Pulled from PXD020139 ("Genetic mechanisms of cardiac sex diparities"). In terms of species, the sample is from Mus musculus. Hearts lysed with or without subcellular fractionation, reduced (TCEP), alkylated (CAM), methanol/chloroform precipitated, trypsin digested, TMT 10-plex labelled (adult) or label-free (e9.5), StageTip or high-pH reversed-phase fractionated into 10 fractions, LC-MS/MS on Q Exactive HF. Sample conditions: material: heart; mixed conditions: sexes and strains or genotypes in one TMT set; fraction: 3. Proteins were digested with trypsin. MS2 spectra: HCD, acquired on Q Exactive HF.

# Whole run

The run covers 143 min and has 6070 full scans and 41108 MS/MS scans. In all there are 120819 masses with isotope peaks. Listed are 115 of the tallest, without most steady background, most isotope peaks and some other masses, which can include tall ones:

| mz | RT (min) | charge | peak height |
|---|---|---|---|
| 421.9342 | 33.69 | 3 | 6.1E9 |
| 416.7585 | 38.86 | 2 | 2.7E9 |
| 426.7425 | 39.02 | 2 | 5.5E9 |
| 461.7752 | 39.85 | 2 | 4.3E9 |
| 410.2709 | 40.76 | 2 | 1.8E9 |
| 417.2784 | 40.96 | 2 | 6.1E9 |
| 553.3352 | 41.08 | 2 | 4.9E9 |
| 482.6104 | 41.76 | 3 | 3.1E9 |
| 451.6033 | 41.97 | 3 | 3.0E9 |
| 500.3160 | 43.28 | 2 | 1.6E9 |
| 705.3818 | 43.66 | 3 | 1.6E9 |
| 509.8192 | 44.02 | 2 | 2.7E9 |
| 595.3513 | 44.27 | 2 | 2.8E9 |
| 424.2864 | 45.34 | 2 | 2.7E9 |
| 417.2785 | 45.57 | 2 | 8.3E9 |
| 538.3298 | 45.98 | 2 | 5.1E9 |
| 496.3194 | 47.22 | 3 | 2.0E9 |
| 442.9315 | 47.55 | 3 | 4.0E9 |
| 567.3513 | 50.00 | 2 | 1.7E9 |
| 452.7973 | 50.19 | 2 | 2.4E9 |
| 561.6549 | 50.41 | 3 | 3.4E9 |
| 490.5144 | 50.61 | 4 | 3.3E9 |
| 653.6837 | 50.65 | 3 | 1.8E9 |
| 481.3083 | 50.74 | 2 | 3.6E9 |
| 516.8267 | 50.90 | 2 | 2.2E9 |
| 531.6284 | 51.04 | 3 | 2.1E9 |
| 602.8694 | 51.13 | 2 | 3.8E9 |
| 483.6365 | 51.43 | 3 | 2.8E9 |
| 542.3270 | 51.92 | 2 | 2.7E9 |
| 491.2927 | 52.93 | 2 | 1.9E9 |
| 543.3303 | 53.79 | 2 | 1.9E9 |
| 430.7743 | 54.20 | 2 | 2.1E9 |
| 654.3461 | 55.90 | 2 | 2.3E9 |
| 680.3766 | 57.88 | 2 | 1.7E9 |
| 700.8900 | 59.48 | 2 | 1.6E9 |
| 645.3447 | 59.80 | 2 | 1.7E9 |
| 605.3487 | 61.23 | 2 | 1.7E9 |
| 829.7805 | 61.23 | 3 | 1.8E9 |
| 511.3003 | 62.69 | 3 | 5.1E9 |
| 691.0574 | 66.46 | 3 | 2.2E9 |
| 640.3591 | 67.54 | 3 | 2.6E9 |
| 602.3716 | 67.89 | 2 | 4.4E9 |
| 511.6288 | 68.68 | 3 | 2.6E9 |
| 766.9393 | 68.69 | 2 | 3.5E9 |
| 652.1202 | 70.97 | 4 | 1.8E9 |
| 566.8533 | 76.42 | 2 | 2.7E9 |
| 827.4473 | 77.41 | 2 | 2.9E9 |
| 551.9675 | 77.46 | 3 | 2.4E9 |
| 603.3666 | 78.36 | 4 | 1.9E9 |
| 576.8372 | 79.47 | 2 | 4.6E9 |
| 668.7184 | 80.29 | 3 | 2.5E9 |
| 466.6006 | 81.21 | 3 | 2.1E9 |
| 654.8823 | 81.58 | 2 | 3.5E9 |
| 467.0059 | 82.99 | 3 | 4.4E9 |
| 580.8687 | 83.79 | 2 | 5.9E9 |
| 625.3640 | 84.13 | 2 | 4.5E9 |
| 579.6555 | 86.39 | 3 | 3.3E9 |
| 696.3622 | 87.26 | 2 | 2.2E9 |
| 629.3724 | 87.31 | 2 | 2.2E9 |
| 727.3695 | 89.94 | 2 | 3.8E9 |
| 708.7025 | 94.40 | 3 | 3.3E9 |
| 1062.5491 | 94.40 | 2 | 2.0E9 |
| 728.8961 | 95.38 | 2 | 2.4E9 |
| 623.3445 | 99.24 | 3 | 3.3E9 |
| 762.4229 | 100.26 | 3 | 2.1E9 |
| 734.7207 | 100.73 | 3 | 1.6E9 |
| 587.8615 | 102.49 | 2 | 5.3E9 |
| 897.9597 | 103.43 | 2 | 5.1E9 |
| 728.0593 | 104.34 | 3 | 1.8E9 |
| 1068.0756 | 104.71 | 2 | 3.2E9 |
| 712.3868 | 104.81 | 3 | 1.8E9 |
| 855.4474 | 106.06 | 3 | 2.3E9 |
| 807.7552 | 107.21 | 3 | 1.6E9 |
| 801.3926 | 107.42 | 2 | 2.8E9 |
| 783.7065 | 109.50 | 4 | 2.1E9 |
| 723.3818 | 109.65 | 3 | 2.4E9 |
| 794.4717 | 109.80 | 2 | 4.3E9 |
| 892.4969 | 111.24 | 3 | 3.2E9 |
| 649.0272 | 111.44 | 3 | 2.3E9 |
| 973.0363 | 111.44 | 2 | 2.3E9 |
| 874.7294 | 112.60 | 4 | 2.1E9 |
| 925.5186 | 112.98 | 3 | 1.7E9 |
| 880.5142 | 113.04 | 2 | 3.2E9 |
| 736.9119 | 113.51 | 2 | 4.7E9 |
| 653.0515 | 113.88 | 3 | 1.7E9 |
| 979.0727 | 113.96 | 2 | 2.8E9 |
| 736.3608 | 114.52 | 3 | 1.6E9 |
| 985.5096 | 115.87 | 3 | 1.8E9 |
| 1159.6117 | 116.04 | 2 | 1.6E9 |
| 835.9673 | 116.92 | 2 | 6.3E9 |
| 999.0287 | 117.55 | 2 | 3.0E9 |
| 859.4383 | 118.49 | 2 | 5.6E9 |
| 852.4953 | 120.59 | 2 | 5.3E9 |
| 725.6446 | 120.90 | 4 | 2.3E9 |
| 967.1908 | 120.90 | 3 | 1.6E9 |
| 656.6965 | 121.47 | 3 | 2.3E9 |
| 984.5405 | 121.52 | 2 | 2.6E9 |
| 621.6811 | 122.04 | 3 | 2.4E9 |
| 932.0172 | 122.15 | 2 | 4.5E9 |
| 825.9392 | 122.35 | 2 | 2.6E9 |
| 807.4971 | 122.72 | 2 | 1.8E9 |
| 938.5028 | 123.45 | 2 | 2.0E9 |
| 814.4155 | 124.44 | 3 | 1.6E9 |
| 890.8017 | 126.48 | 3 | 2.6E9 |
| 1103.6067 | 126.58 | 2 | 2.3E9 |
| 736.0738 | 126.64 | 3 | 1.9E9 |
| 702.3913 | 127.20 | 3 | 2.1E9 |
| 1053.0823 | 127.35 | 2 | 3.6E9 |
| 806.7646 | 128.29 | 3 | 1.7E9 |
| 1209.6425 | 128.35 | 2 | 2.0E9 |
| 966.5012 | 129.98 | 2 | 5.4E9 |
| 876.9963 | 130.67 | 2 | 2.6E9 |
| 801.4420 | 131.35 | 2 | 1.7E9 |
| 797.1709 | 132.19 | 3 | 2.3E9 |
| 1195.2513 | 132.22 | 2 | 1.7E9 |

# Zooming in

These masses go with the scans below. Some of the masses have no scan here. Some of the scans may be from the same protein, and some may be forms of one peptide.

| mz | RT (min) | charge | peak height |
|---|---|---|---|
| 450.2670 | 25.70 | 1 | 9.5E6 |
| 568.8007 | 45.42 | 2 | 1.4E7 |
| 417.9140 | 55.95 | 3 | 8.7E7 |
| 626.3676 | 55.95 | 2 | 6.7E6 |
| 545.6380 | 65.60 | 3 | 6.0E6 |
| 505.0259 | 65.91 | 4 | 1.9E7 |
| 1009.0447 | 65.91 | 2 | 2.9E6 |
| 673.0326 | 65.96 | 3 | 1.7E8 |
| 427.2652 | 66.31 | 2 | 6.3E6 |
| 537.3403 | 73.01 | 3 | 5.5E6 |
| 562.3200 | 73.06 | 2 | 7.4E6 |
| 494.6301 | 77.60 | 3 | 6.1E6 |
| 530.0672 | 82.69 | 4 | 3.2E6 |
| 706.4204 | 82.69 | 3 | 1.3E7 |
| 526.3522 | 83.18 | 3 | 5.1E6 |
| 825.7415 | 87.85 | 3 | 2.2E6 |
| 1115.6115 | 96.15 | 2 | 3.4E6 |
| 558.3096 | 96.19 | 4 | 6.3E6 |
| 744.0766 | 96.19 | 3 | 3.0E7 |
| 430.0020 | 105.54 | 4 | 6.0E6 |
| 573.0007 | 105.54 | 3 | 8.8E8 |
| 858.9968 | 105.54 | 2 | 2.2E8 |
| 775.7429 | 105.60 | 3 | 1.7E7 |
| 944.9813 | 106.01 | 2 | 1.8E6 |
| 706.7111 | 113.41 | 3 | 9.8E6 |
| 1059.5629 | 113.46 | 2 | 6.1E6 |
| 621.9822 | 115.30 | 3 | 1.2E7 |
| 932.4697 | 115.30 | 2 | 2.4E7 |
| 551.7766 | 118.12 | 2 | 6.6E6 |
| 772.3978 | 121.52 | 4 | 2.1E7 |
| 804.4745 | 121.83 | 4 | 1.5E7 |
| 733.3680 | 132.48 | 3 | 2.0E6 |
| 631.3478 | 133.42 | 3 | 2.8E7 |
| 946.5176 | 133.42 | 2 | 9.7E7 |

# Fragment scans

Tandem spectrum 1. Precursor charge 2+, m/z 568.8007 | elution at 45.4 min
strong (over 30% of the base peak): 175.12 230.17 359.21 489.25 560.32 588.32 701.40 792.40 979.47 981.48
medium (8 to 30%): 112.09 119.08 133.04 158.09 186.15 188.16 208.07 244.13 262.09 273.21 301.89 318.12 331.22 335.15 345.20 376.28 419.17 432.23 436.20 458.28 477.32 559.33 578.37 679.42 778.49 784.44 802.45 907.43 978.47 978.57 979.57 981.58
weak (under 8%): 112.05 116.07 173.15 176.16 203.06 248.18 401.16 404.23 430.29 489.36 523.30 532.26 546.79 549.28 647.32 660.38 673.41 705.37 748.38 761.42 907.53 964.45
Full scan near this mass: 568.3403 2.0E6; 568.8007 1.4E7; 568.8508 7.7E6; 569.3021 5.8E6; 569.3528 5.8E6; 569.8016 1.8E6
Possible sequences:
  (+229.16)-DSGVITC(+57.02)R: firm, 99%
Protein: Titin (Ttn, A2ASS6)
Explained peaks:
* 112.09 = imm(R-NH3)
* 133.04 = imm(C(cam))
* 158.09 = y1-NH3
* 175.12 = y1
* 230.17 = tag ion
* 244.13 = int SGV
* 262.09 = int TC(+57.02)
* 318.12 = y2-NH3
* 335.15 = y2
* 345.20 = b1
* 404.23 = a2
* 419.17 = y3-NH3
* 432.23 = b2
* 436.20 = y3
* 489.25 = b3
* 532.26 = y4-NH3
* 549.28 = y4
* 560.32 = a4
* 588.32 = b4
* 673.41 = a5
* 701.40 = b5
* 705.37 = y6
* 784.44 = b6-H2O
* 792.40 = y7
* 802.45 = b6

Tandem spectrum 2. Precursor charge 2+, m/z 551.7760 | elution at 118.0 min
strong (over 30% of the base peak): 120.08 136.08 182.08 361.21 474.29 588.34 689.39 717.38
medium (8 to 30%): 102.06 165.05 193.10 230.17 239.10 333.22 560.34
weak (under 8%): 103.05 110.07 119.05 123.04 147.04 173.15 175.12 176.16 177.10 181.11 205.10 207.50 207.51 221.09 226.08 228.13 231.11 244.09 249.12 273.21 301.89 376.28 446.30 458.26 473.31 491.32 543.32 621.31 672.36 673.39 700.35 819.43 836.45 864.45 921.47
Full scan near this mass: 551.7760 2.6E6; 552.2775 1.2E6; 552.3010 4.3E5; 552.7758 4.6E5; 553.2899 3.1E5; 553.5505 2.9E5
Possible sequences:
  (+229.16)-MINEFGY: firm, 99%
Protein: Titin (Ttn, A2ASS6)
Explained peaks:
* 102.06 = imm(E)
* 120.08 = imm(F)
* 136.08 = imm(Y)
* 177.10 = int FG-CO
* 182.08 = y1
* 205.10 = int FG
* 221.09 = y2-H2O
* 226.08 = int NE-H2O
* 228.13 = int IN
* 230.17 = tag ion
* 239.10 = y2
* 244.09 = int NE
* 333.22 = a1
* 361.21 = b1
* 446.30 = a2
* 474.29 = b2
* 560.34 = a3
* 588.34 = b3
* 689.39 = a4
* 700.35 = b4-NH3
* 717.38 = b4
* 836.45 = a5
* 864.45 = b5
* 921.47 = b6

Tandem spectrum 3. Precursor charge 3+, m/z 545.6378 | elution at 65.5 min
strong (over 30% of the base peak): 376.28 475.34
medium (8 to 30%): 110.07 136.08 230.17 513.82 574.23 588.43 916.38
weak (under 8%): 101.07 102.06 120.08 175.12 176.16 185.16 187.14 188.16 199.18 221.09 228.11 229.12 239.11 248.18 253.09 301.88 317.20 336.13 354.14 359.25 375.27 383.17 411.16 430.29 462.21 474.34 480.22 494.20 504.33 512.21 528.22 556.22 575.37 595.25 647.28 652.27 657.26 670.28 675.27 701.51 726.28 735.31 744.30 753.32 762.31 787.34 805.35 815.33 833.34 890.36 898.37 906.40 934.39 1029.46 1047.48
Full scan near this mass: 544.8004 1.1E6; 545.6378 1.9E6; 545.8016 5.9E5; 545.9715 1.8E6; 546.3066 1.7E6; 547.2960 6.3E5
Possible sequences:
  YGTDHTSATLIVK(+229.16): firm, 99%
Protein: Titin (Ttn, A2ASS6)
Explained peaks:
* 110.07 = imm(H)
* 136.08 = imm(Y)
* 221.09 = b2
* 230.17 = tag ion
* 239.11 = int HT
* 253.09 = int DH
* 336.13 = int TDH-H2O
* 354.14 = int TDH
* 359.25 = y1-NH3
* 376.28 = y1
* 411.16 = int GTDH
* 475.34 = y2
* 556.22 = b5-H2O
* 574.23 = b5
* 588.43 = y3
* 647.28 = a6
* 657.26 = b6-H2O
* 675.27 = b6
* 701.51 = y4
* 744.30 = b7-H2O
* 762.31 = b7
* 805.35 = a8
* 815.33 = b8-H2O
* 833.34 = b8
* 906.40 = a9
* 916.38 = b9-H2O
* 934.39 = b9
* 1029.46 = b10-H2O
* 1047.48 = b10

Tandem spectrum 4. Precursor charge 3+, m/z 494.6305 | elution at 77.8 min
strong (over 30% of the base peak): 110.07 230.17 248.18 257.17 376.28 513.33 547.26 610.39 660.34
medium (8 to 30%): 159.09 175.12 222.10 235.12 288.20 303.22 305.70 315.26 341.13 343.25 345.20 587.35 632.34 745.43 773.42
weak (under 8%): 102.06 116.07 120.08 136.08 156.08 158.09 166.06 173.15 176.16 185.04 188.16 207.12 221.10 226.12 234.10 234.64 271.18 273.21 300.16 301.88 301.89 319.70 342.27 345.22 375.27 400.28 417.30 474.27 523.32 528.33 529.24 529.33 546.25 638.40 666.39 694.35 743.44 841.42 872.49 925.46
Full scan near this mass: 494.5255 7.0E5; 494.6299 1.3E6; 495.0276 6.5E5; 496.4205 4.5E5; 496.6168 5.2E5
Possible sequences:
  (+229.16)-N(+0.98)SDIIVPHK(+229.16): firm, 99%
Protein: Titin (Ttn, A2ASS6)
Explained peaks:
* 110.07 = imm(H)
* 207.12 = int PH-CO
* 230.17 = tag ion
* 235.12 = int PH
* 257.17 = y2 2+
* 305.70 = y3 2+
* 345.20 = b1
* 376.28 = y1
* 513.33 = y2
* 529.24 = b3-H2O
* 547.26 = b3
* 610.39 = y3
* 632.34 = a4
* 660.34 = b4
* 745.43 = a5
* 773.42 = b5
* 872.49 = b6

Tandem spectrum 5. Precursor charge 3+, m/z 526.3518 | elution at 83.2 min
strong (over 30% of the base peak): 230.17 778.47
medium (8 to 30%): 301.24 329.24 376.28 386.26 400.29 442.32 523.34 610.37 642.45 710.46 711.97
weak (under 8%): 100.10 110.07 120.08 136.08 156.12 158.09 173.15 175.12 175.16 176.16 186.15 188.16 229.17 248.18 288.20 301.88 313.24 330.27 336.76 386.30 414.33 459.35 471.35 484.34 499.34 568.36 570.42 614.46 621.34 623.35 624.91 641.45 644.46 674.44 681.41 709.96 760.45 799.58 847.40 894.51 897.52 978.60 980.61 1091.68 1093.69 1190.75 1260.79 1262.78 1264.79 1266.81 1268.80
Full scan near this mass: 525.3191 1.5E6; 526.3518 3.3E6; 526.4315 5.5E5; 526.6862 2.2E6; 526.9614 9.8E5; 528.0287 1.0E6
Possible sequences:
  (+229.16)-VLK(+229.16)PASFK(+229.16): firm, 99%
Protein: Titin (Ttn, A2ASS6)
Explained peaks:
* 120.08 = imm(F)
* 230.17 = tag ion
* 301.24 = a1
* 329.24 = b1
* 376.28 = y1
* 400.29 = b3 2+
* 414.33 = a2
* 442.32 = b2
* 484.34 = b5 2+
* 523.34 = y2
* 568.36 = y6 2+
* 610.37 = y3
* 624.91 = y7 2+
* 681.41 = y4
* 760.45 = y5-H2O
* 778.47 = y5
* 799.58 = b3

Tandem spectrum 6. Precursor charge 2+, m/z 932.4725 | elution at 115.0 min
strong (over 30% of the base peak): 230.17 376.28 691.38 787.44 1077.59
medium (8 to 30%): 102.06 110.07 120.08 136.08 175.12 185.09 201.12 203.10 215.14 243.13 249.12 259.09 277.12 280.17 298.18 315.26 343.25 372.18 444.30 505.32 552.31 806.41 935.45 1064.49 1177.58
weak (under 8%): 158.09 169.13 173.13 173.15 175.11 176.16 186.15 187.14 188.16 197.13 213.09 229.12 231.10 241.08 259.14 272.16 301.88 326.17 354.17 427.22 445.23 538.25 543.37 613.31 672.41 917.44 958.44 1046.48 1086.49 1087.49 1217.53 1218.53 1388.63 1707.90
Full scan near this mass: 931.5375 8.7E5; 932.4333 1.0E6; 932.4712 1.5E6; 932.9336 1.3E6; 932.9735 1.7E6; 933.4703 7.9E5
Possible sequences:
  TTLEELLEEDGEEK(+229.16): firm, 99%
Protein: Titin (Ttn, A2ASS6)
Explained peaks:
* 102.06 = imm(E)
* 175.11 = a2
* 185.09 = b2-H2O
* 203.10 = b2
* 230.17 = tag ion
* 298.18 = b3-H2O
* 354.17 = int LEE-H2O
* 372.18 = int LEE
* 376.28 = y1
* 427.22 = b4-H2O
* 445.23 = b4
* 505.32 = y2
* 691.38 = y4
* 806.41 = y5
* 917.44 = y6-H2O
* 935.45 = y6
* 1046.48 = y7-H2O
* 1064.49 = y7
* 1177.58 = y8

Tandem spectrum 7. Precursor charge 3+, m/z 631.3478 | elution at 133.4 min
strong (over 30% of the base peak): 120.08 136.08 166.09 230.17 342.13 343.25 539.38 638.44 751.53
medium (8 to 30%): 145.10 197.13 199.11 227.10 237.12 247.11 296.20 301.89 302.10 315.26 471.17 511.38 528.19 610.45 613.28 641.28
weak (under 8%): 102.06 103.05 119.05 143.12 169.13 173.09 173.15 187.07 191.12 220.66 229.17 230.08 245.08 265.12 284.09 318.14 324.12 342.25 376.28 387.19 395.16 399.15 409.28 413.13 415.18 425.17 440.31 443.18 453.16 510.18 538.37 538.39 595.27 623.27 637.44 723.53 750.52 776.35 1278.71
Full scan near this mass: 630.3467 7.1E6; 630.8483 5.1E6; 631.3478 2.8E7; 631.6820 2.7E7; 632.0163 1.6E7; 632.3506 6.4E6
Possible sequences:
  (+229.16)-IPVVLPEDEGIYTAF: firm, 99%
Protein: Titin (Ttn, A2ASS6)
Explained peaks:
* 102.06 = imm(E)
* 120.08 = imm(F)
* 136.08 = imm(Y)
* 145.10 = int TA-CO
* 166.09 = y1
* 169.13 = int PV-CO
* 173.09 = int TA
* 187.07 = int EG
* 197.13 = int PV
* 199.11 = int PE-CO
* 227.10 = int PE
* 230.17 = tag ion
* 237.12 = y2
* 245.08 = int ED
* 247.11 = int YT-H2O
* 265.12 = int YT
* 284.09 = int DEG-H2O
* 296.20 = int PVV
* 302.10 = int DEG
* 315.26 = a1
* 324.12 = int PED-H2O
* 342.13 = int PED
* 343.25 = b1
* 409.28 = int PVVL
* 415.18 = int DEGI
* 440.31 = b2
* 471.17 = int PEDE
* 511.38 = a3
* 528.19 = int PEDEG
* 539.38 = b3
* 610.45 = a4
* 638.44 = b4
* 641.28 = int PEDEGI
* 723.53 = a5
* 751.53 = b5
* 1278.71 = b10

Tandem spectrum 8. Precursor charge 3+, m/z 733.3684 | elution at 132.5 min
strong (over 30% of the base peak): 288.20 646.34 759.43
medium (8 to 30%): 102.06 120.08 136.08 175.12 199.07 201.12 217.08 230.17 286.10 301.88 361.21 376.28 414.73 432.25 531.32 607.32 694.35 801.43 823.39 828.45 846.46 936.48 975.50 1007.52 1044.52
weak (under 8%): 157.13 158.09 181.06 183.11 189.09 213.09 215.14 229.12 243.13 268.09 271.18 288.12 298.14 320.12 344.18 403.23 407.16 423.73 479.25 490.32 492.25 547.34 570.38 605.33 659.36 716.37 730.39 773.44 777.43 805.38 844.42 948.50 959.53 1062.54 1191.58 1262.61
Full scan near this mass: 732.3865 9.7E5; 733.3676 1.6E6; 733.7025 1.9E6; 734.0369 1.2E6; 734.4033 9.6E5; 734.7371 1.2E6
Possible sequences:
  (+229.16)-MAVDISESEAIESGFDIR: firm, 99%
Protein: Titin (Ttn, A2ASS6)
Explained peaks:
* 102.06 = imm(E)
* 120.08 = imm(F)
* 158.09 = y1-NH3
* 175.12 = y1
* 183.11 = int IS-H2O
* 189.09 = int SE-CO
* 199.07 = int SE-H2O
* 201.12 = int IS
* 215.14 = int IE-CO
* 217.08 = int SE
* 229.12 = int DI
* 230.17 = tag ion
* 243.13 = int IE
* 271.18 = y2-NH3
* 288.12 = int SEA
* 288.20 = y2
* 320.12 = int GFD
* 361.21 = b1
* 403.23 = y3
* 407.16 = int SGFD
* 432.25 = b2
* 531.32 = b3
* 607.32 = y5
* 646.34 = b4
* 694.35 = y6
* 759.43 = b5
* 805.38 = y7-H2O
* 823.39 = y7
* 828.45 = b6-H2O
* 846.46 = b6
* 936.48 = y8
* 975.50 = b7
* 1007.52 = y9
* 1044.52 = b8-H2O
* 1062.54 = b8
* 1191.58 = b9
* 1262.61 = b10

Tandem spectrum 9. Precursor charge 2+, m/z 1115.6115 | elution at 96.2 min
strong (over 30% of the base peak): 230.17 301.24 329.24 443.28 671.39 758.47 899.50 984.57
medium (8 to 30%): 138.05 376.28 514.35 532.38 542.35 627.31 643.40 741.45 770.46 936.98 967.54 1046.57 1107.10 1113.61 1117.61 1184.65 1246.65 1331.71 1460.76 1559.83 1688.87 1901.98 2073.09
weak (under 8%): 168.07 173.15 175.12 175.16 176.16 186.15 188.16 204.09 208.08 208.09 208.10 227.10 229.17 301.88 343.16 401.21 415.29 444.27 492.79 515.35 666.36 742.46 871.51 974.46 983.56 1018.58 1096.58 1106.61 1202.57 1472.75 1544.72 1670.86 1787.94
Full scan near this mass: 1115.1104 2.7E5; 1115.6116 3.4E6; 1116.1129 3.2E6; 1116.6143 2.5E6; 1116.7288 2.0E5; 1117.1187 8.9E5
Possible sequences:
  (+229.16)-VNVEVEFAEPEPERK(+229.16): firm, 99%
Protein: Titin (Ttn, A2ASS6)
Explained peaks:
* 227.10 = int EP
* 230.17 = tag ion
* 301.24 = a1
* 329.24 = b1
* 343.16 = int NVE
* 376.28 = y1
* 415.29 = a2
* 443.28 = b2
* 514.35 = a3
* 515.35 = y2-NH3
* 532.38 = y2
* 542.35 = b3
* 643.40 = a4
* 666.36 = y9 2+
* 671.39 = b4
* 741.45 = y4-NH3
* 742.46 = a5
* 758.47 = y4
* 770.46 = b5
* 871.51 = a6
* 899.50 = b6
* 967.54 = y6-NH3
* 984.57 = y6
* 1018.58 = a7
* 1046.57 = b7
* 1096.58 = y7-NH3
* 1106.61 = p-H2O 2+
* 1107.10 = p-NH3 2+
* 1113.61 = y7
* 1117.61 = b8
* 1184.65 = y8
* 1246.65 = b9
* 1331.71 = y9
* 1460.76 = y10
* 1472.75 = b11
* 1559.83 = y11
* 1670.86 = y12-H2O
* 1688.87 = y12
* 1787.94 = y13
* 1901.98 = y14

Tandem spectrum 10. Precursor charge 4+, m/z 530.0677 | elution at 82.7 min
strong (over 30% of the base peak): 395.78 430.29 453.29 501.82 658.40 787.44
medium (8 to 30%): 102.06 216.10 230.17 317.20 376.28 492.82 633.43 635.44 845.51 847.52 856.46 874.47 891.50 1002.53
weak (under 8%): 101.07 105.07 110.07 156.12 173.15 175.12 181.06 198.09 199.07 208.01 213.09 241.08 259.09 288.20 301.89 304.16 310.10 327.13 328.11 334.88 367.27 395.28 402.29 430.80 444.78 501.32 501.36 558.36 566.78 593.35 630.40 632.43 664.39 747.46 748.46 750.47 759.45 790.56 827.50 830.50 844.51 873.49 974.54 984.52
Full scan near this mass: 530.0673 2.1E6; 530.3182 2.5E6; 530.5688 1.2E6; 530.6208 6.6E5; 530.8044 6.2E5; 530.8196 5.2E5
Possible sequences:
  (+229.16)-SLVEESQLPDGK(+229.16)K(+229.16): firm, 99%
Protein: Titin (Ttn, A2ASS6)
Explained peaks:
* 101.07 = imm(Q)
* 102.06 = imm(E)
* 198.09 = int SQ-H2O
* 213.09 = int PD
* 216.10 = int SQ
* 230.17 = tag ion
* 241.08 = int EE-H2O
* 259.09 = int EE
* 317.20 = b1
* 334.88 = y5 3+
* 367.27 = y2 2+
* 376.28 = y1
* 395.78 = y3 2+
* 402.29 = a2
* 430.29 = b2
* 444.78 = y4-NH3 2+
* 453.29 = y4 2+
* 492.82 = y5-H2O 2+
* 501.36 = a3
* 501.82 = y5 2+
* 558.36 = y6 2+
* 630.40 = a4
* 658.40 = b4
* 759.45 = a5
* 787.44 = b5
* 790.56 = y3
* 856.46 = b6-H2O
* 874.47 = b6
* 974.54 = a7
* 984.52 = b7-H2O
* 1002.53 = b7

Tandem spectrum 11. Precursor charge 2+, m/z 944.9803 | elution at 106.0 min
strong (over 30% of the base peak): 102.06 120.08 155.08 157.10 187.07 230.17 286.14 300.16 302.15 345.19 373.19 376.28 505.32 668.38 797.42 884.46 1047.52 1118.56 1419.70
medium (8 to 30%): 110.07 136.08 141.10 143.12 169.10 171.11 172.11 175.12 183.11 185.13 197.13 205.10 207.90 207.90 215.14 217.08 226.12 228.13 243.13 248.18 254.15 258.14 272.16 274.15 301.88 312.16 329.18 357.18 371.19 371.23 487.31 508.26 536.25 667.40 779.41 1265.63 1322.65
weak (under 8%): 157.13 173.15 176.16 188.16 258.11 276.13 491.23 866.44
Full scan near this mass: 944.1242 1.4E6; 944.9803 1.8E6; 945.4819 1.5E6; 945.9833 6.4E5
Possible sequences:
  VGEIAPGFAYSEYEK(+229.16): firm, 98%
Protein: Titin (Ttn, A2ASS6)
Explained peaks:
* 102.06 = imm(E)
* 120.08 = imm(F)
* 136.08 = imm(Y)
* 141.10 = int AP-CO
* 155.08 = int PG
* 157.10 = b2
* 157.13 = int IA-CO
* 169.10 = int AP
* 185.13 = int IA
* 187.07 = int GE
* 205.10 = int GF
* 215.14 = int EI-CO
* 217.08 = int SE
* 226.12 = int APG
* 230.17 = tag ion
* 243.13 = int EI
* 258.14 = a3
* 276.13 = int GFA
* 286.14 = b3
* 300.16 = int GEI
* 302.15 = int PGF
* 371.19 = int GEIA
* 373.19 = int APGF
* 376.28 = y1
* 487.31 = y2-H2O
* 505.32 = y2
* 536.25 = int PGFAY
* 668.38 = y3
* 779.41 = y4-H2O
* 797.42 = y4
* 866.44 = y5-H2O
* 884.46 = y5
* 1047.52 = y6
* 1118.56 = y7
* 1265.63 = y8
* 1322.65 = y9
* 1419.70 = y10

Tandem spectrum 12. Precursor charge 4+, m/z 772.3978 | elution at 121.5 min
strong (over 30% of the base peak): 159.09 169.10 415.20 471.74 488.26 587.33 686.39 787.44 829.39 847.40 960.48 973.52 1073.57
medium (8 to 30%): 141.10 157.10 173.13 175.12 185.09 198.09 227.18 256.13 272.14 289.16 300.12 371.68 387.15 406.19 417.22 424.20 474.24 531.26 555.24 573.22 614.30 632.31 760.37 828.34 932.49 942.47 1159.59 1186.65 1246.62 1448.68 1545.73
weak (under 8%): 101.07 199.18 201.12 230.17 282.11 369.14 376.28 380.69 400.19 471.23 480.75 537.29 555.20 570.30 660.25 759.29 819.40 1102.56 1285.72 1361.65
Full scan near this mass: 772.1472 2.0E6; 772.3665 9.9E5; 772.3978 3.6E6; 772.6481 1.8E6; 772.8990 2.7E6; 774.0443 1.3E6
Possible sequences:
  (+229.16)-EDGTQSLIIVPASPSDSGEWTVVAQNR at M+1: firm, 99%
Protein: Titin (Ttn, A2ASS6)
Explained peaks:
* 101.07 = imm(Q)
* 141.10 = int PA-CO
* 157.10 = int SP-CO
* 159.09 = imm(W)
* 169.10 = int PA
* 173.13 = int SL-CO
* 175.12 = y1
* 185.09 = int SP
* 199.18 = int LI-CO
* 201.12 = int SL
* 227.18 = int LI
* 230.17 = tag ion
* 256.13 = int PAS
* 272.14 = y2-NH3
* 282.11 = int PSD-H2O
* 289.16 = y2
* 300.12 = int PSD
* 387.15 = int SPSD
* 400.19 = y3-NH3
* 417.22 = y3
* 471.23 = y4-NH3
* 474.24 = b2
* 488.26 = y4
* 531.26 = b3
* 555.24 = int PASPSD
* 570.30 = y5-NH3
* 573.22 = int PSDSGE
* 587.33 = y5
* 614.30 = b4-H2O
* 632.31 = b4
* 686.39 = y6
* 760.37 = b5
* 787.44 = y7
* 819.40 = a6
* 829.39 = b6-H2O
* 847.40 = b6
* 932.49 = a7
* 942.47 = b7-H2O
* 960.48 = b7
* 973.52 = y8
* 1073.57 = b8
* 1102.56 = y9
* 1159.59 = y10
* 1186.65 = b9
* 1246.62 = y11
* 1285.72 = b10
* 1361.65 = y12
* 1448.68 = y13
* 1545.73 = y14

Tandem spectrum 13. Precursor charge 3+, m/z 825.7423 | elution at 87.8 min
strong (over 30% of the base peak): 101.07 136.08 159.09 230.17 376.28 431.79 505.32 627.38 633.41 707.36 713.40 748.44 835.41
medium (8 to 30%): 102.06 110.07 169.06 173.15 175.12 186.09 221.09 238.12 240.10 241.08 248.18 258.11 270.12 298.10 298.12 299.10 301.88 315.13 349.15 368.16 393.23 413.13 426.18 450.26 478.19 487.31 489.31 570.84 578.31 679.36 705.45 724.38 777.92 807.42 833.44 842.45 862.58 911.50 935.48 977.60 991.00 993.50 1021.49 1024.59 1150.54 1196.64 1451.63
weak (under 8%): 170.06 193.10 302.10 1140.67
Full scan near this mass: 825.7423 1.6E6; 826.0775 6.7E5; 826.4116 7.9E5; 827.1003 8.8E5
Possible sequences:
  YGQEQWEEGDLYDK(+229.16)EK(+229.16): firm, 99%
Protein: Titin (Ttn, A2ASS6)
Explained peaks:
* 101.07 = imm(Q)
* 102.06 = imm(E)
* 136.08 = imm(Y)
* 159.09 = imm(W)
* 186.09 = int GQ
* 193.10 = a2
* 221.09 = b2
* 230.17 = tag ion
* 240.10 = int QE-H2O
* 258.11 = int QE
* 302.10 = int EGD
* 315.13 = int GQE
* 349.15 = b3
* 376.28 = y1
* 431.79 = y3 2+
* 478.19 = b4
* 487.31 = y2-H2O
* 489.31 = y4 2+
* 505.32 = y2
* 570.84 = y5 2+
* 627.38 = y6 2+
* 713.40 = y8 2+
* 777.92 = y9 2+
* 833.44 = y10-H2O 2+
* 842.45 = y10 2+
* 862.58 = y3
* 935.48 = y11 2+
* 977.60 = y4
* 991.00 = y12-NH3 2+
* 1140.67 = y5

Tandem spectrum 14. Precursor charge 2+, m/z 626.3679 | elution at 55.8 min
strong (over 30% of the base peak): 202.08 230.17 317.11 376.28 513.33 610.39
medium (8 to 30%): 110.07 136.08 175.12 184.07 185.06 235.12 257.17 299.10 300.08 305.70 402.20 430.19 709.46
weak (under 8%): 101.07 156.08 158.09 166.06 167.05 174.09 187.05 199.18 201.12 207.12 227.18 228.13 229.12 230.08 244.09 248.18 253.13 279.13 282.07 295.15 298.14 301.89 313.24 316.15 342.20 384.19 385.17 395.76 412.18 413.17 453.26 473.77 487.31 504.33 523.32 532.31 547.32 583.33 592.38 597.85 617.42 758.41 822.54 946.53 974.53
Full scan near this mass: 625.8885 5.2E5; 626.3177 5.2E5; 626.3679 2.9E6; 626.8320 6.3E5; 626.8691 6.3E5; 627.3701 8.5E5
Compared with scan 4, this peptide measures about 230.15 Da lighter. Recurring here: that scan's y1, y2 and y3. Moved by the same mass: scan 4's b3 to 317.11, b4 to 430.19.
Possible sequences:
  NSDIIVPHK(+229.16): firm, 99%
Protein: Titin (Ttn, A2ASS6)
Explained peaks:
* 110.07 = imm(H)
* 174.09 = a2
* 184.07 = b2-H2O
* 185.06 = b2-NH3
* 199.18 = int II-CO
* 201.12 = int DI-CO
* 202.08 = b2
* 207.12 = int PH-CO
* 227.18 = int II
* 229.12 = int DI
* 230.17 = tag ion
* 235.12 = int PH
* 298.14 = int SDI-H2O
* 299.10 = b3-H2O
* 300.08 = b3-NH3
* 316.15 = int SDI
* 317.11 = b3
* 342.20 = int DII
* 376.28 = y1
* 402.20 = a4
* 412.18 = b4-H2O
* 413.17 = b4-NH3
* 430.19 = b4
* 513.33 = y2
* 592.38 = y3-H2O
* 610.39 = y3
* 709.46 = y4
* 822.54 = y5

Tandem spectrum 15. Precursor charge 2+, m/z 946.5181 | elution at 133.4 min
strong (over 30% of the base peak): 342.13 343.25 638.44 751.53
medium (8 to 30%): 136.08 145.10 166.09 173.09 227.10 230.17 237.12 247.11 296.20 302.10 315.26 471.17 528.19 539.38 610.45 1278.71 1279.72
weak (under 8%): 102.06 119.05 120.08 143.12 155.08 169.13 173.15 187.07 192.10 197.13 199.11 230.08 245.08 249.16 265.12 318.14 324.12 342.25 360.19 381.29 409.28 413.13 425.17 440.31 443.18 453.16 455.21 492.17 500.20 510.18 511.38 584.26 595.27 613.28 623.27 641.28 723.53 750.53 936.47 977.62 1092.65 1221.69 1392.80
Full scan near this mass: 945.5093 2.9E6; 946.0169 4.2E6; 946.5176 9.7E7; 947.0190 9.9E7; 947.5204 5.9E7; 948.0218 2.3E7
Same neutral mass as scan 7, at another charge and at about the same time. The peaks in common include that scan's b1, b2, b3, b4, b5, b10, y1 and y2.
Possible sequences:
  (+229.16)-IPVVLPEDEGIYTAF: firm, 99%
Protein: Titin (Ttn, A2ASS6)
Explained peaks:
* 102.06 = imm(E)
* 120.08 = imm(F)
* 136.08 = imm(Y)
* 145.10 = int TA-CO
* 155.08 = int TA-H2O
* 166.09 = y1
* 169.13 = int PV-CO
* 173.09 = int TA
* 187.07 = int EG
* 197.13 = int PV
* 199.11 = int PE-CO
* 227.10 = int PE
* 230.17 = tag ion
* 237.12 = y2
* 245.08 = int ED
* 247.11 = int YT-H2O
* 265.12 = int YT
* 296.20 = int PVV
* 302.10 = int DEG
* 315.26 = a1
* 324.12 = int PED-H2O
* 342.13 = int PED
* 343.25 = b1
* 409.28 = int PVVL
* 440.31 = b2
* 455.21 = int LPED
* 471.17 = int PEDE
* 511.38 = a3
* 528.19 = int PEDEG
* 539.38 = b3
* 610.45 = a4
* 638.44 = b4
* 641.28 = int PEDEGI
* 723.53 = a5
* 751.53 = b5
* 977.62 = b7
* 1092.65 = b8
* 1221.69 = b9
* 1278.71 = b10
* 1279.72 = b10 isotope

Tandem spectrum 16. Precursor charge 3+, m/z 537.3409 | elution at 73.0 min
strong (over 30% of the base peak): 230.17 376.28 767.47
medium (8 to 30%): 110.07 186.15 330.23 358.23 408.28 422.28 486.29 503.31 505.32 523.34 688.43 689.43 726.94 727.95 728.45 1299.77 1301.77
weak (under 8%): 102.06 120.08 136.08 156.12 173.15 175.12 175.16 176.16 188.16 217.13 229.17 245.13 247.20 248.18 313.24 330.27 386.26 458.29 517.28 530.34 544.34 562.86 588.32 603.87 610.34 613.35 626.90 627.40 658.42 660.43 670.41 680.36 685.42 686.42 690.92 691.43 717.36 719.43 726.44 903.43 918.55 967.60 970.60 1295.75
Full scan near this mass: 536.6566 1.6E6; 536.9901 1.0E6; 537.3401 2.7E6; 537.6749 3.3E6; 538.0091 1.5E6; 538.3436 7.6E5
Possible sequences:
  (+229.16)-QQK(+229.16)PFFK(+229.16): firm, 99%
Protein: Titin (Ttn, A2ASS6)
Explained peaks:
* 120.08 = imm(F)
* 230.17 = tag ion
* 330.23 = a1
* 358.23 = b1
* 376.28 = y1
* 422.28 = b3 2+
* 458.29 = a2
* 486.29 = b2
* 523.34 = y2
* 544.34 = b5 2+
* 562.86 = y5 2+
* 626.90 = y6 2+
* 627.40 = y6 2+ isotope
* 670.41 = y3
* 767.47 = y4

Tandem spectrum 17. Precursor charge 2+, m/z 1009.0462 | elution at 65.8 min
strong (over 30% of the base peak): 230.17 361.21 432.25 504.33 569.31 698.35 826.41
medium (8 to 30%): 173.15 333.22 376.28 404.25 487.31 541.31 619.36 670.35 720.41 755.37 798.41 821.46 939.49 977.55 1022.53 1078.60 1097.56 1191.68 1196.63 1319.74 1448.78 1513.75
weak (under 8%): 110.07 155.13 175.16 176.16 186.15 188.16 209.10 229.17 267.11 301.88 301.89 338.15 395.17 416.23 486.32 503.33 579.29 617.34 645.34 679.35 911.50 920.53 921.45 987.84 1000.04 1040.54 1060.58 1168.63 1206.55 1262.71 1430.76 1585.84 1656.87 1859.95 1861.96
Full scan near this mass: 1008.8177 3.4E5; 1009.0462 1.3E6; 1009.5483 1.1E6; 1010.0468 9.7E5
Possible sequences:
  (+229.16)-MAHEGALTGVTTDQK(+229.16): firm, 99%
Protein: Titin (Ttn, A2ASS6)
Explained peaks:
* 110.07 = imm(H)
* 209.10 = int AH
* 230.17 = tag ion
* 267.11 = int HE
* 333.22 = a1
* 338.15 = int AHE
* 361.21 = b1
* 376.28 = y1
* 395.17 = int AHEG
* 404.25 = a2
* 432.25 = b2
* 486.32 = y2-H2O
* 487.31 = y2-NH3
* 504.33 = y2
* 541.31 = a3
* 569.31 = b3
* 619.36 = y3
* 670.35 = a4
* 698.35 = b4
* 720.41 = y4
* 755.37 = b5
* 798.41 = a6
* 821.46 = y5
* 826.41 = b6
* 911.50 = a7
* 920.53 = y6
* 939.49 = b7
* 977.55 = y7
* 1000.04 = p-H2O 2+
* 1022.53 = b8-H2O
* 1040.54 = b8
* 1060.58 = y8-H2O
* 1078.60 = y8
* 1097.56 = b9
* 1168.63 = a10
* 1191.68 = y9
* 1196.63 = b10
* 1262.71 = y10
* 1319.74 = y11
* 1430.76 = y12-H2O
* 1448.78 = y12
* 1513.75 = b13
* 1585.84 = y13
* 1656.87 = y14

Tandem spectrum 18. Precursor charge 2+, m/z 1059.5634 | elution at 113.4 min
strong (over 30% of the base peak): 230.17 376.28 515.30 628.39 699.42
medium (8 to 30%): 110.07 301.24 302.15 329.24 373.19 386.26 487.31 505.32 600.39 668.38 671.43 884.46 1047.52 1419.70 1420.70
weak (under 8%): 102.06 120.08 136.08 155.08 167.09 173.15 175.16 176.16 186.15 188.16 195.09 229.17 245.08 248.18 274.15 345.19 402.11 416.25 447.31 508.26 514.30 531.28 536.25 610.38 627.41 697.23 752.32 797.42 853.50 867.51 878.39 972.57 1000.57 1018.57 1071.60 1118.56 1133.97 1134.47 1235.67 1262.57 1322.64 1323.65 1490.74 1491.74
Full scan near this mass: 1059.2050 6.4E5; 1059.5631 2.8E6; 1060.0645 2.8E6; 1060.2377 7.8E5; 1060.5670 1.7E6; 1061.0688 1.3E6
Relative to scan 11, this peptide measures about 229.17 Da heavier. Recurring here: scan 11's y2, y3, y4, y5, y6, y7, y9 and y10. Shifted by that mass: scan 11's b2 to 386.26, b3 to 515.30.
Possible sequences:
  (+229.16)-VGEIAPGFAYSEYEK(+229.16): firm, 99%
Protein: Titin (Ttn, A2ASS6)
Explained peaks:
* 102.06 = imm(E)
* 120.08 = imm(F)
* 136.08 = imm(Y)
* 155.08 = int PG
* 230.17 = tag ion
* 301.24 = a1
* 302.15 = int PGF
* 329.24 = b1
* 373.19 = int APGF
* 376.28 = y1
* 386.26 = b2
* 487.31 = a3
* 505.32 = y2
* 515.30 = b3
* 536.25 = int PGFAY
* 600.39 = a4
* 610.38 = b4-H2O
* 628.39 = b4
* 668.38 = y3
* 671.43 = a5
* 699.42 = b5
* 797.42 = y4
* 853.50 = b7
* 884.46 = y5
* 972.57 = a8
* 1000.57 = b8
* 1047.52 = y6
* 1071.60 = b9
* 1118.56 = y7
* 1322.64 = y9
* 1323.65 = y9 isotope
* 1419.70 = y10
* 1420.70 = y10 isotope
* 1490.74 = y11
* 1491.74 = y11 isotope

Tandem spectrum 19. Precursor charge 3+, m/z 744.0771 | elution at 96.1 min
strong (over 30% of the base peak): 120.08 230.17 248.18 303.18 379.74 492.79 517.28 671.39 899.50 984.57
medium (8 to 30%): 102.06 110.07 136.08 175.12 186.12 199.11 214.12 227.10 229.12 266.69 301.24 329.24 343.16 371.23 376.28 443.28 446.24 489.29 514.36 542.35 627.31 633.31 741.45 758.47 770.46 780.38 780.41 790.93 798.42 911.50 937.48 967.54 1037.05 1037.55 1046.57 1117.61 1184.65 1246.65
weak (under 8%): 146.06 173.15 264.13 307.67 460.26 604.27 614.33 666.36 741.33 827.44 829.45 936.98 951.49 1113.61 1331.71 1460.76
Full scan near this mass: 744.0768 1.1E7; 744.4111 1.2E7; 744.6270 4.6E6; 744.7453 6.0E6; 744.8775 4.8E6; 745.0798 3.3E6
Same neutral mass as scan 9, in a different charge state and at about the same time. The peaks in common include that scan's y1, y4, y6, y7, y8, y9, y9 2+ and y10.
Possible sequences:
  (+229.16)-VNVEVEFAEPEPERK(+229.16): firm, 99%
Protein: Titin (Ttn, A2ASS6)
Explained peaks:
* 102.06 = imm(E)
* 120.08 = imm(F)
* 186.12 = int NV-CO
* 199.11 = int EP-CO
* 214.12 = int NV
* 227.10 = int EP
* 229.12 = int VE
* 230.17 = tag ion
* 266.69 = y2 2+
* 301.24 = a1
* 329.24 = b1
* 343.16 = int NVE
* 371.23 = y4-NH3 2+
* 376.28 = y1
* 379.74 = y4 2+
* 443.28 = b2
* 492.79 = y6 2+
* 514.36 = a3
* 542.35 = b3
* 666.36 = y9 2+
* 671.39 = b4
* 741.45 = y4-NH3
* 758.47 = y4
* 770.46 = b5
* 780.41 = y11 2+
* 899.50 = b6
* 951.49 = y14 2+
* 967.54 = y6-NH3
* 984.57 = y6
* 1046.57 = b7
* 1113.61 = y7
* 1117.61 = b8
* 1184.65 = y8
* 1246.65 = b9
* 1331.71 = y9
* 1460.76 = y10

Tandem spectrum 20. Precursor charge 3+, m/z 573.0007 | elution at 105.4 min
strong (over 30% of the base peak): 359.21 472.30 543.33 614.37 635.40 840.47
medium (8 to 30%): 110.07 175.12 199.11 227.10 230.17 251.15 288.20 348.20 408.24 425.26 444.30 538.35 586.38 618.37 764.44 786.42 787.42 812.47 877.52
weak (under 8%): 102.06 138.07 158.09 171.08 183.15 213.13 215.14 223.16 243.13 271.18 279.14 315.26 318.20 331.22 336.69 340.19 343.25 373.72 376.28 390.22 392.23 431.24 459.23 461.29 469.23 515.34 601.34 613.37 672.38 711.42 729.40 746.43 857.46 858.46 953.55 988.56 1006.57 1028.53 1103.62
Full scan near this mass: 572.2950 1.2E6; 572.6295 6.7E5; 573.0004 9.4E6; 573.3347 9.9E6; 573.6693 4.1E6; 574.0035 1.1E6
Possible sequences:
  (+229.16)-EIAAPELEPLHLR: firm, 99%
Protein: Titin (Ttn, A2ASS6)
Explained peaks:
* 102.06 = imm(E)
* 110.07 = imm(H)
* 158.09 = y1-NH3
* 175.12 = y1
* 199.11 = int PE-CO
* 213.13 = y3 2+
* 215.14 = int EL-CO
* 223.16 = int LH-CO
* 227.10 = int PE
* 230.17 = tag ion
* 243.13 = int EL
* 251.15 = int LH
* 271.18 = y2-NH3
* 288.20 = y2
* 318.20 = y5 2+
* 331.22 = a1
* 340.19 = int PEL
* 348.20 = int PLH
* 359.21 = b1
* 373.72 = y6-H2O 2+
* 408.24 = y3-NH3
* 425.26 = y3
* 444.30 = a2
* 461.29 = int PLHL
* 469.23 = int PELE
* 472.30 = b2
* 515.34 = a3
* 538.35 = y4
* 543.33 = b3
* 586.38 = a4
* 614.37 = b4
* 618.37 = y5-NH3
* 635.40 = y5
* 711.42 = b5
* 746.43 = y6-H2O
* 764.44 = y6
* 812.47 = a6
* 840.47 = b6
* 877.52 = y7
* 953.55 = b7
* 988.56 = y8-H2O
* 1006.57 = y8
* 1103.62 = y9

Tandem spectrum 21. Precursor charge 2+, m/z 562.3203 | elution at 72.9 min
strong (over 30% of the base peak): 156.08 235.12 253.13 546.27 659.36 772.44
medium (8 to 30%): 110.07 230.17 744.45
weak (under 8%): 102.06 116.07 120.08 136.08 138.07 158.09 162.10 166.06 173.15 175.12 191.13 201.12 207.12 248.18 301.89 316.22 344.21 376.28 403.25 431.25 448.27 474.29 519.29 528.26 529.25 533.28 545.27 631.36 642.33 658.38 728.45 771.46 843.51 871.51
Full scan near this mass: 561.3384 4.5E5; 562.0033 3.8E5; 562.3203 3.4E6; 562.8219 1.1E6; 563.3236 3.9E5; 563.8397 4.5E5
Possible sequences:
  (+229.16)-NSDIIVPH: firm, 99%
Protein: Titin (Ttn, A2ASS6)
Explained peaks:
* 110.07 = imm(H)
* 138.07 = y1-H2O
* 156.08 = y1
* 230.17 = tag ion
* 235.12 = y2-H2O
* 253.13 = y2
* 316.22 = a1
* 344.21 = b1
* 403.25 = a2
* 431.25 = b2
* 528.26 = b3-H2O
* 529.25 = b3-NH3
* 546.27 = b3
* 631.36 = a4
* 642.33 = b4-NH3
* 659.36 = b4
* 744.45 = a5
* 772.44 = b5
* 843.51 = a6
* 871.51 = b6

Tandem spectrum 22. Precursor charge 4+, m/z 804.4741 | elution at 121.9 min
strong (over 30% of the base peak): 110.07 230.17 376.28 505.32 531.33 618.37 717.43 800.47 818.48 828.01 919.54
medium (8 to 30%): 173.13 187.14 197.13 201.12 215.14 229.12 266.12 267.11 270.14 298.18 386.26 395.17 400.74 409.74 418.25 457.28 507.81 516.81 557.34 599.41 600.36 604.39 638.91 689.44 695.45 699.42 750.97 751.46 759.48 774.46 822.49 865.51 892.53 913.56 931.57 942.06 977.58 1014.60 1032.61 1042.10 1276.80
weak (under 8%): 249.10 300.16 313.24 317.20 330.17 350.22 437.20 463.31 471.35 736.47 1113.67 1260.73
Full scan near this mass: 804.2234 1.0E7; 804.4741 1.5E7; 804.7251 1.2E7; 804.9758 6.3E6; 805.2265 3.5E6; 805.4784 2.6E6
Possible sequences:
  (+229.16)-STISVTLTVEAVEHQIK(+229.16)PAFVEK(+229.16) at M+1: firm, 99%
Protein: Titin (Ttn, A2ASS6)
Explained peaks:
* 110.07 = imm(H)
* 173.13 = int IS-CO
* 187.14 = int TI-CO
* 197.13 = int TI-H2O
* 201.12 = int IS
* 215.14 = int TI
* 229.12 = int VE
* 230.17 = tag ion
* 249.10 = int EH-H2O
* 266.12 = int HQ
* 267.11 = int EH
* 300.16 = int VEA
* 317.20 = b1
* 330.17 = int TVE
* 376.28 = y1
* 395.17 = int EHQ
* 418.25 = b2
* 471.35 = int IK(+229.16)
* 505.32 = y2
* 531.33 = b3
* 599.41 = int QIK(+229.16)
* 600.36 = b4-H2O
* 604.39 = y3
* 618.37 = b4
* 638.91 = y7 2+
* 689.44 = a5
* 695.45 = y8 2+
* 699.42 = b5-H2O
* 717.43 = b5
* 736.47 = int HQIK(+229.16)
* 750.97 = y9-NH3 2+
* 751.46 = y4
* 759.48 = y9 2+
* 800.47 = b6-H2O
* 818.48 = b6
* 822.49 = y5
* 828.01 = y10 2+
* 892.53 = y11 2+
* 913.56 = b7-H2O
* 919.54 = y6
* 931.57 = b7
* 942.06 = y12 2+
* 977.58 = y13 2+
* 1014.60 = b8-H2O
* 1032.61 = b8
* 1042.10 = y14 2+
* 1113.67 = b9-H2O
* 1260.73 = b10
* 1276.80 = y7

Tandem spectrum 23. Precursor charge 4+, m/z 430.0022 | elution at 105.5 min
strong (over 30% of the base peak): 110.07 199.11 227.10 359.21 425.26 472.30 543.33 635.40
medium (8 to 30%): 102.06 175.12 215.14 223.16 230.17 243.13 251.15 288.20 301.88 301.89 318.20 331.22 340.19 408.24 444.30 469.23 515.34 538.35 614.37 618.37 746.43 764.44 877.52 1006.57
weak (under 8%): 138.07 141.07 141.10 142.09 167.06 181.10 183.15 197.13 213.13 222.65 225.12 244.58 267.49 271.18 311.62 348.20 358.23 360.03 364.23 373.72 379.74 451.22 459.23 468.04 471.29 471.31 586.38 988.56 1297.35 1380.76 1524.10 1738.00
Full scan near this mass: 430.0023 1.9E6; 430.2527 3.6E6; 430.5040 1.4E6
The same neutral mass as scan 20, at another charge and at about the same time. Recurring here: that scan's y3, y3 2+, y4, y5, y5 2+, y6, y7 and y8.
Possible sequences:
  (+229.16)-EIAAPELEPLHLR: firm, 99%
Protein: Titin (Ttn, A2ASS6)
Explained peaks:
* 102.06 = imm(E)
* 110.07 = imm(H)
* 175.12 = y1
* 199.11 = int PE-CO
* 213.13 = y3 2+
* 215.14 = int EL-CO
* 223.16 = int LH-CO
* 225.12 = int EL-H2O
* 227.10 = int PE
* 230.17 = tag ion
* 243.13 = int EL
* 251.15 = int LH
* 271.18 = y2-NH3
* 288.20 = y2
* 318.20 = y5 2+
* 331.22 = a1
* 340.19 = int PEL
* 348.20 = int PLH
* 359.21 = b1
* 364.23 = int LHL
* 373.72 = y6-H2O 2+
* 408.24 = y3-NH3
* 425.26 = y3
* 444.30 = a2
* 469.23 = int PELE
* 472.30 = b2
* 515.34 = a3
* 538.35 = y4
* 543.33 = b3
* 586.38 = a4
* 614.37 = b4
* 618.37 = y5-NH3
* 635.40 = y5
* 746.43 = y6-H2O
* 764.44 = y6
* 877.52 = y7
* 988.56 = y8-H2O
* 1006.57 = y8

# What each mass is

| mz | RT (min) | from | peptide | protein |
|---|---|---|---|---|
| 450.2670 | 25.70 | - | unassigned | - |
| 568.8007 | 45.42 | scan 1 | (+229.16)-DSGVITC(+57.02)R | Ttn |
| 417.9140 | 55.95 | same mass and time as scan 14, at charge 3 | NSDIIVPHK(+229.16) | Ttn |
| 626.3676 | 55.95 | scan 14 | NSDIIVPHK(+229.16) | Ttn |
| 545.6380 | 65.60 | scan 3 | YGTDHTSATLIVK(+229.16) | Ttn |
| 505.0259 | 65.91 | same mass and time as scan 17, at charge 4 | (+229.16)-MAHEGALTGVTTDQK(+229.16) | Ttn |
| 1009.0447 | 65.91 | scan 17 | (+229.16)-MAHEGALTGVTTDQK(+229.16) | Ttn |
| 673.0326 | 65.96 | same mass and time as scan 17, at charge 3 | (+229.16)-MAHEGALTGVTTDQK(+229.16) | Ttn |
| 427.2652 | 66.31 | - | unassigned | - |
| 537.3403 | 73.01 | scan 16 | (+229.16)-QQK(+229.16)PFFK(+229.16) | Ttn |
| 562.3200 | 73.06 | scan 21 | (+229.16)-NSDIIVPH | Ttn |
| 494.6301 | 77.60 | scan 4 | (+229.16)-N(+0.98)SDIIVPHK(+229.16) | Ttn |
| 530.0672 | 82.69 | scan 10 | (+229.16)-SLVEESQLPDGK(+229.16)K(+229.16) | Ttn |
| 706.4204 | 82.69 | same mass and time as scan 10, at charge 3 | (+229.16)-SLVEESQLPDGK(+229.16)K(+229.16) | Ttn |
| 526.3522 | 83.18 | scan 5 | (+229.16)-VLK(+229.16)PASFK(+229.16) | Ttn |
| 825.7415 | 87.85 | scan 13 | YGQEQWEEGDLYDK(+229.16)EK(+229.16) | Ttn |
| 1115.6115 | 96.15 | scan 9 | (+229.16)-VNVEVEFAEPEPERK(+229.16) | Ttn |
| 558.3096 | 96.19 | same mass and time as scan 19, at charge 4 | (+229.16)-VNVEVEFAEPEPERK(+229.16) | Ttn |
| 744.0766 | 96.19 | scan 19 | (+229.16)-VNVEVEFAEPEPERK(+229.16) | Ttn |
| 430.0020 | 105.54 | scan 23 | (+229.16)-EIAAPELEPLHLR | Ttn |
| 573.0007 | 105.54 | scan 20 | (+229.16)-EIAAPELEPLHLR | Ttn |
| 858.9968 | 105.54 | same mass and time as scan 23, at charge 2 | (+229.16)-EIAAPELEPLHLR | Ttn |
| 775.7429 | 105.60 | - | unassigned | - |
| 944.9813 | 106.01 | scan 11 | VGEIAPGFAYSEYEK(+229.16) | Ttn |
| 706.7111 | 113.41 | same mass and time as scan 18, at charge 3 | (+229.16)-VGEIAPGFAYSEYEK(+229.16) | Ttn |
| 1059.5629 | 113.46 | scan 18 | (+229.16)-VGEIAPGFAYSEYEK(+229.16) | Ttn |
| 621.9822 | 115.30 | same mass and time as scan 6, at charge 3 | TTLEELLEEDGEEK(+229.16) | Ttn |
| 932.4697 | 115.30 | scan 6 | TTLEELLEEDGEEK(+229.16) | Ttn |
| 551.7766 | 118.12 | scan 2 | (+229.16)-MINEFGY | Ttn |
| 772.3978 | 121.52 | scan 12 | (+229.16)-EDGTQSLIIVPASPSDSGEWTVVAQNR at M+1 | Ttn |
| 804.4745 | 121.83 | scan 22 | (+229.16)-STISVTLTVEAVEHQIK(+229.16)PAFVEK(+229.16) at M+1 | Ttn |
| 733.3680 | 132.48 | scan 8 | (+229.16)-MAVDISESEAIESGFDIR | Ttn |
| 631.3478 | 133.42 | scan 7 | (+229.16)-IPVVLPEDEGIYTAF | Ttn |
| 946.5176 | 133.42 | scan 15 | (+229.16)-IPVVLPEDEGIYTAF | Ttn |

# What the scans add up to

- Scans 1, 2, 3, 4, 5, 6, 7, 8, 9, 10, 11, 12, 13, 14, 15, 16, 17, 18, 19, 20, 21, 22 and 23: 18 peptides of Titin (Ttn, A2ASS6). These scans cover residues 1204-1218, 1267-1298, 1353-1367, 1466-1473, 1515-1541, 1545-1567, 1598-1606, 1651-1665, 1677-1712, 1759-1765, 1777-1784, 1789-1801, 1805-1817 and 1828-1842 of its 35213 residues.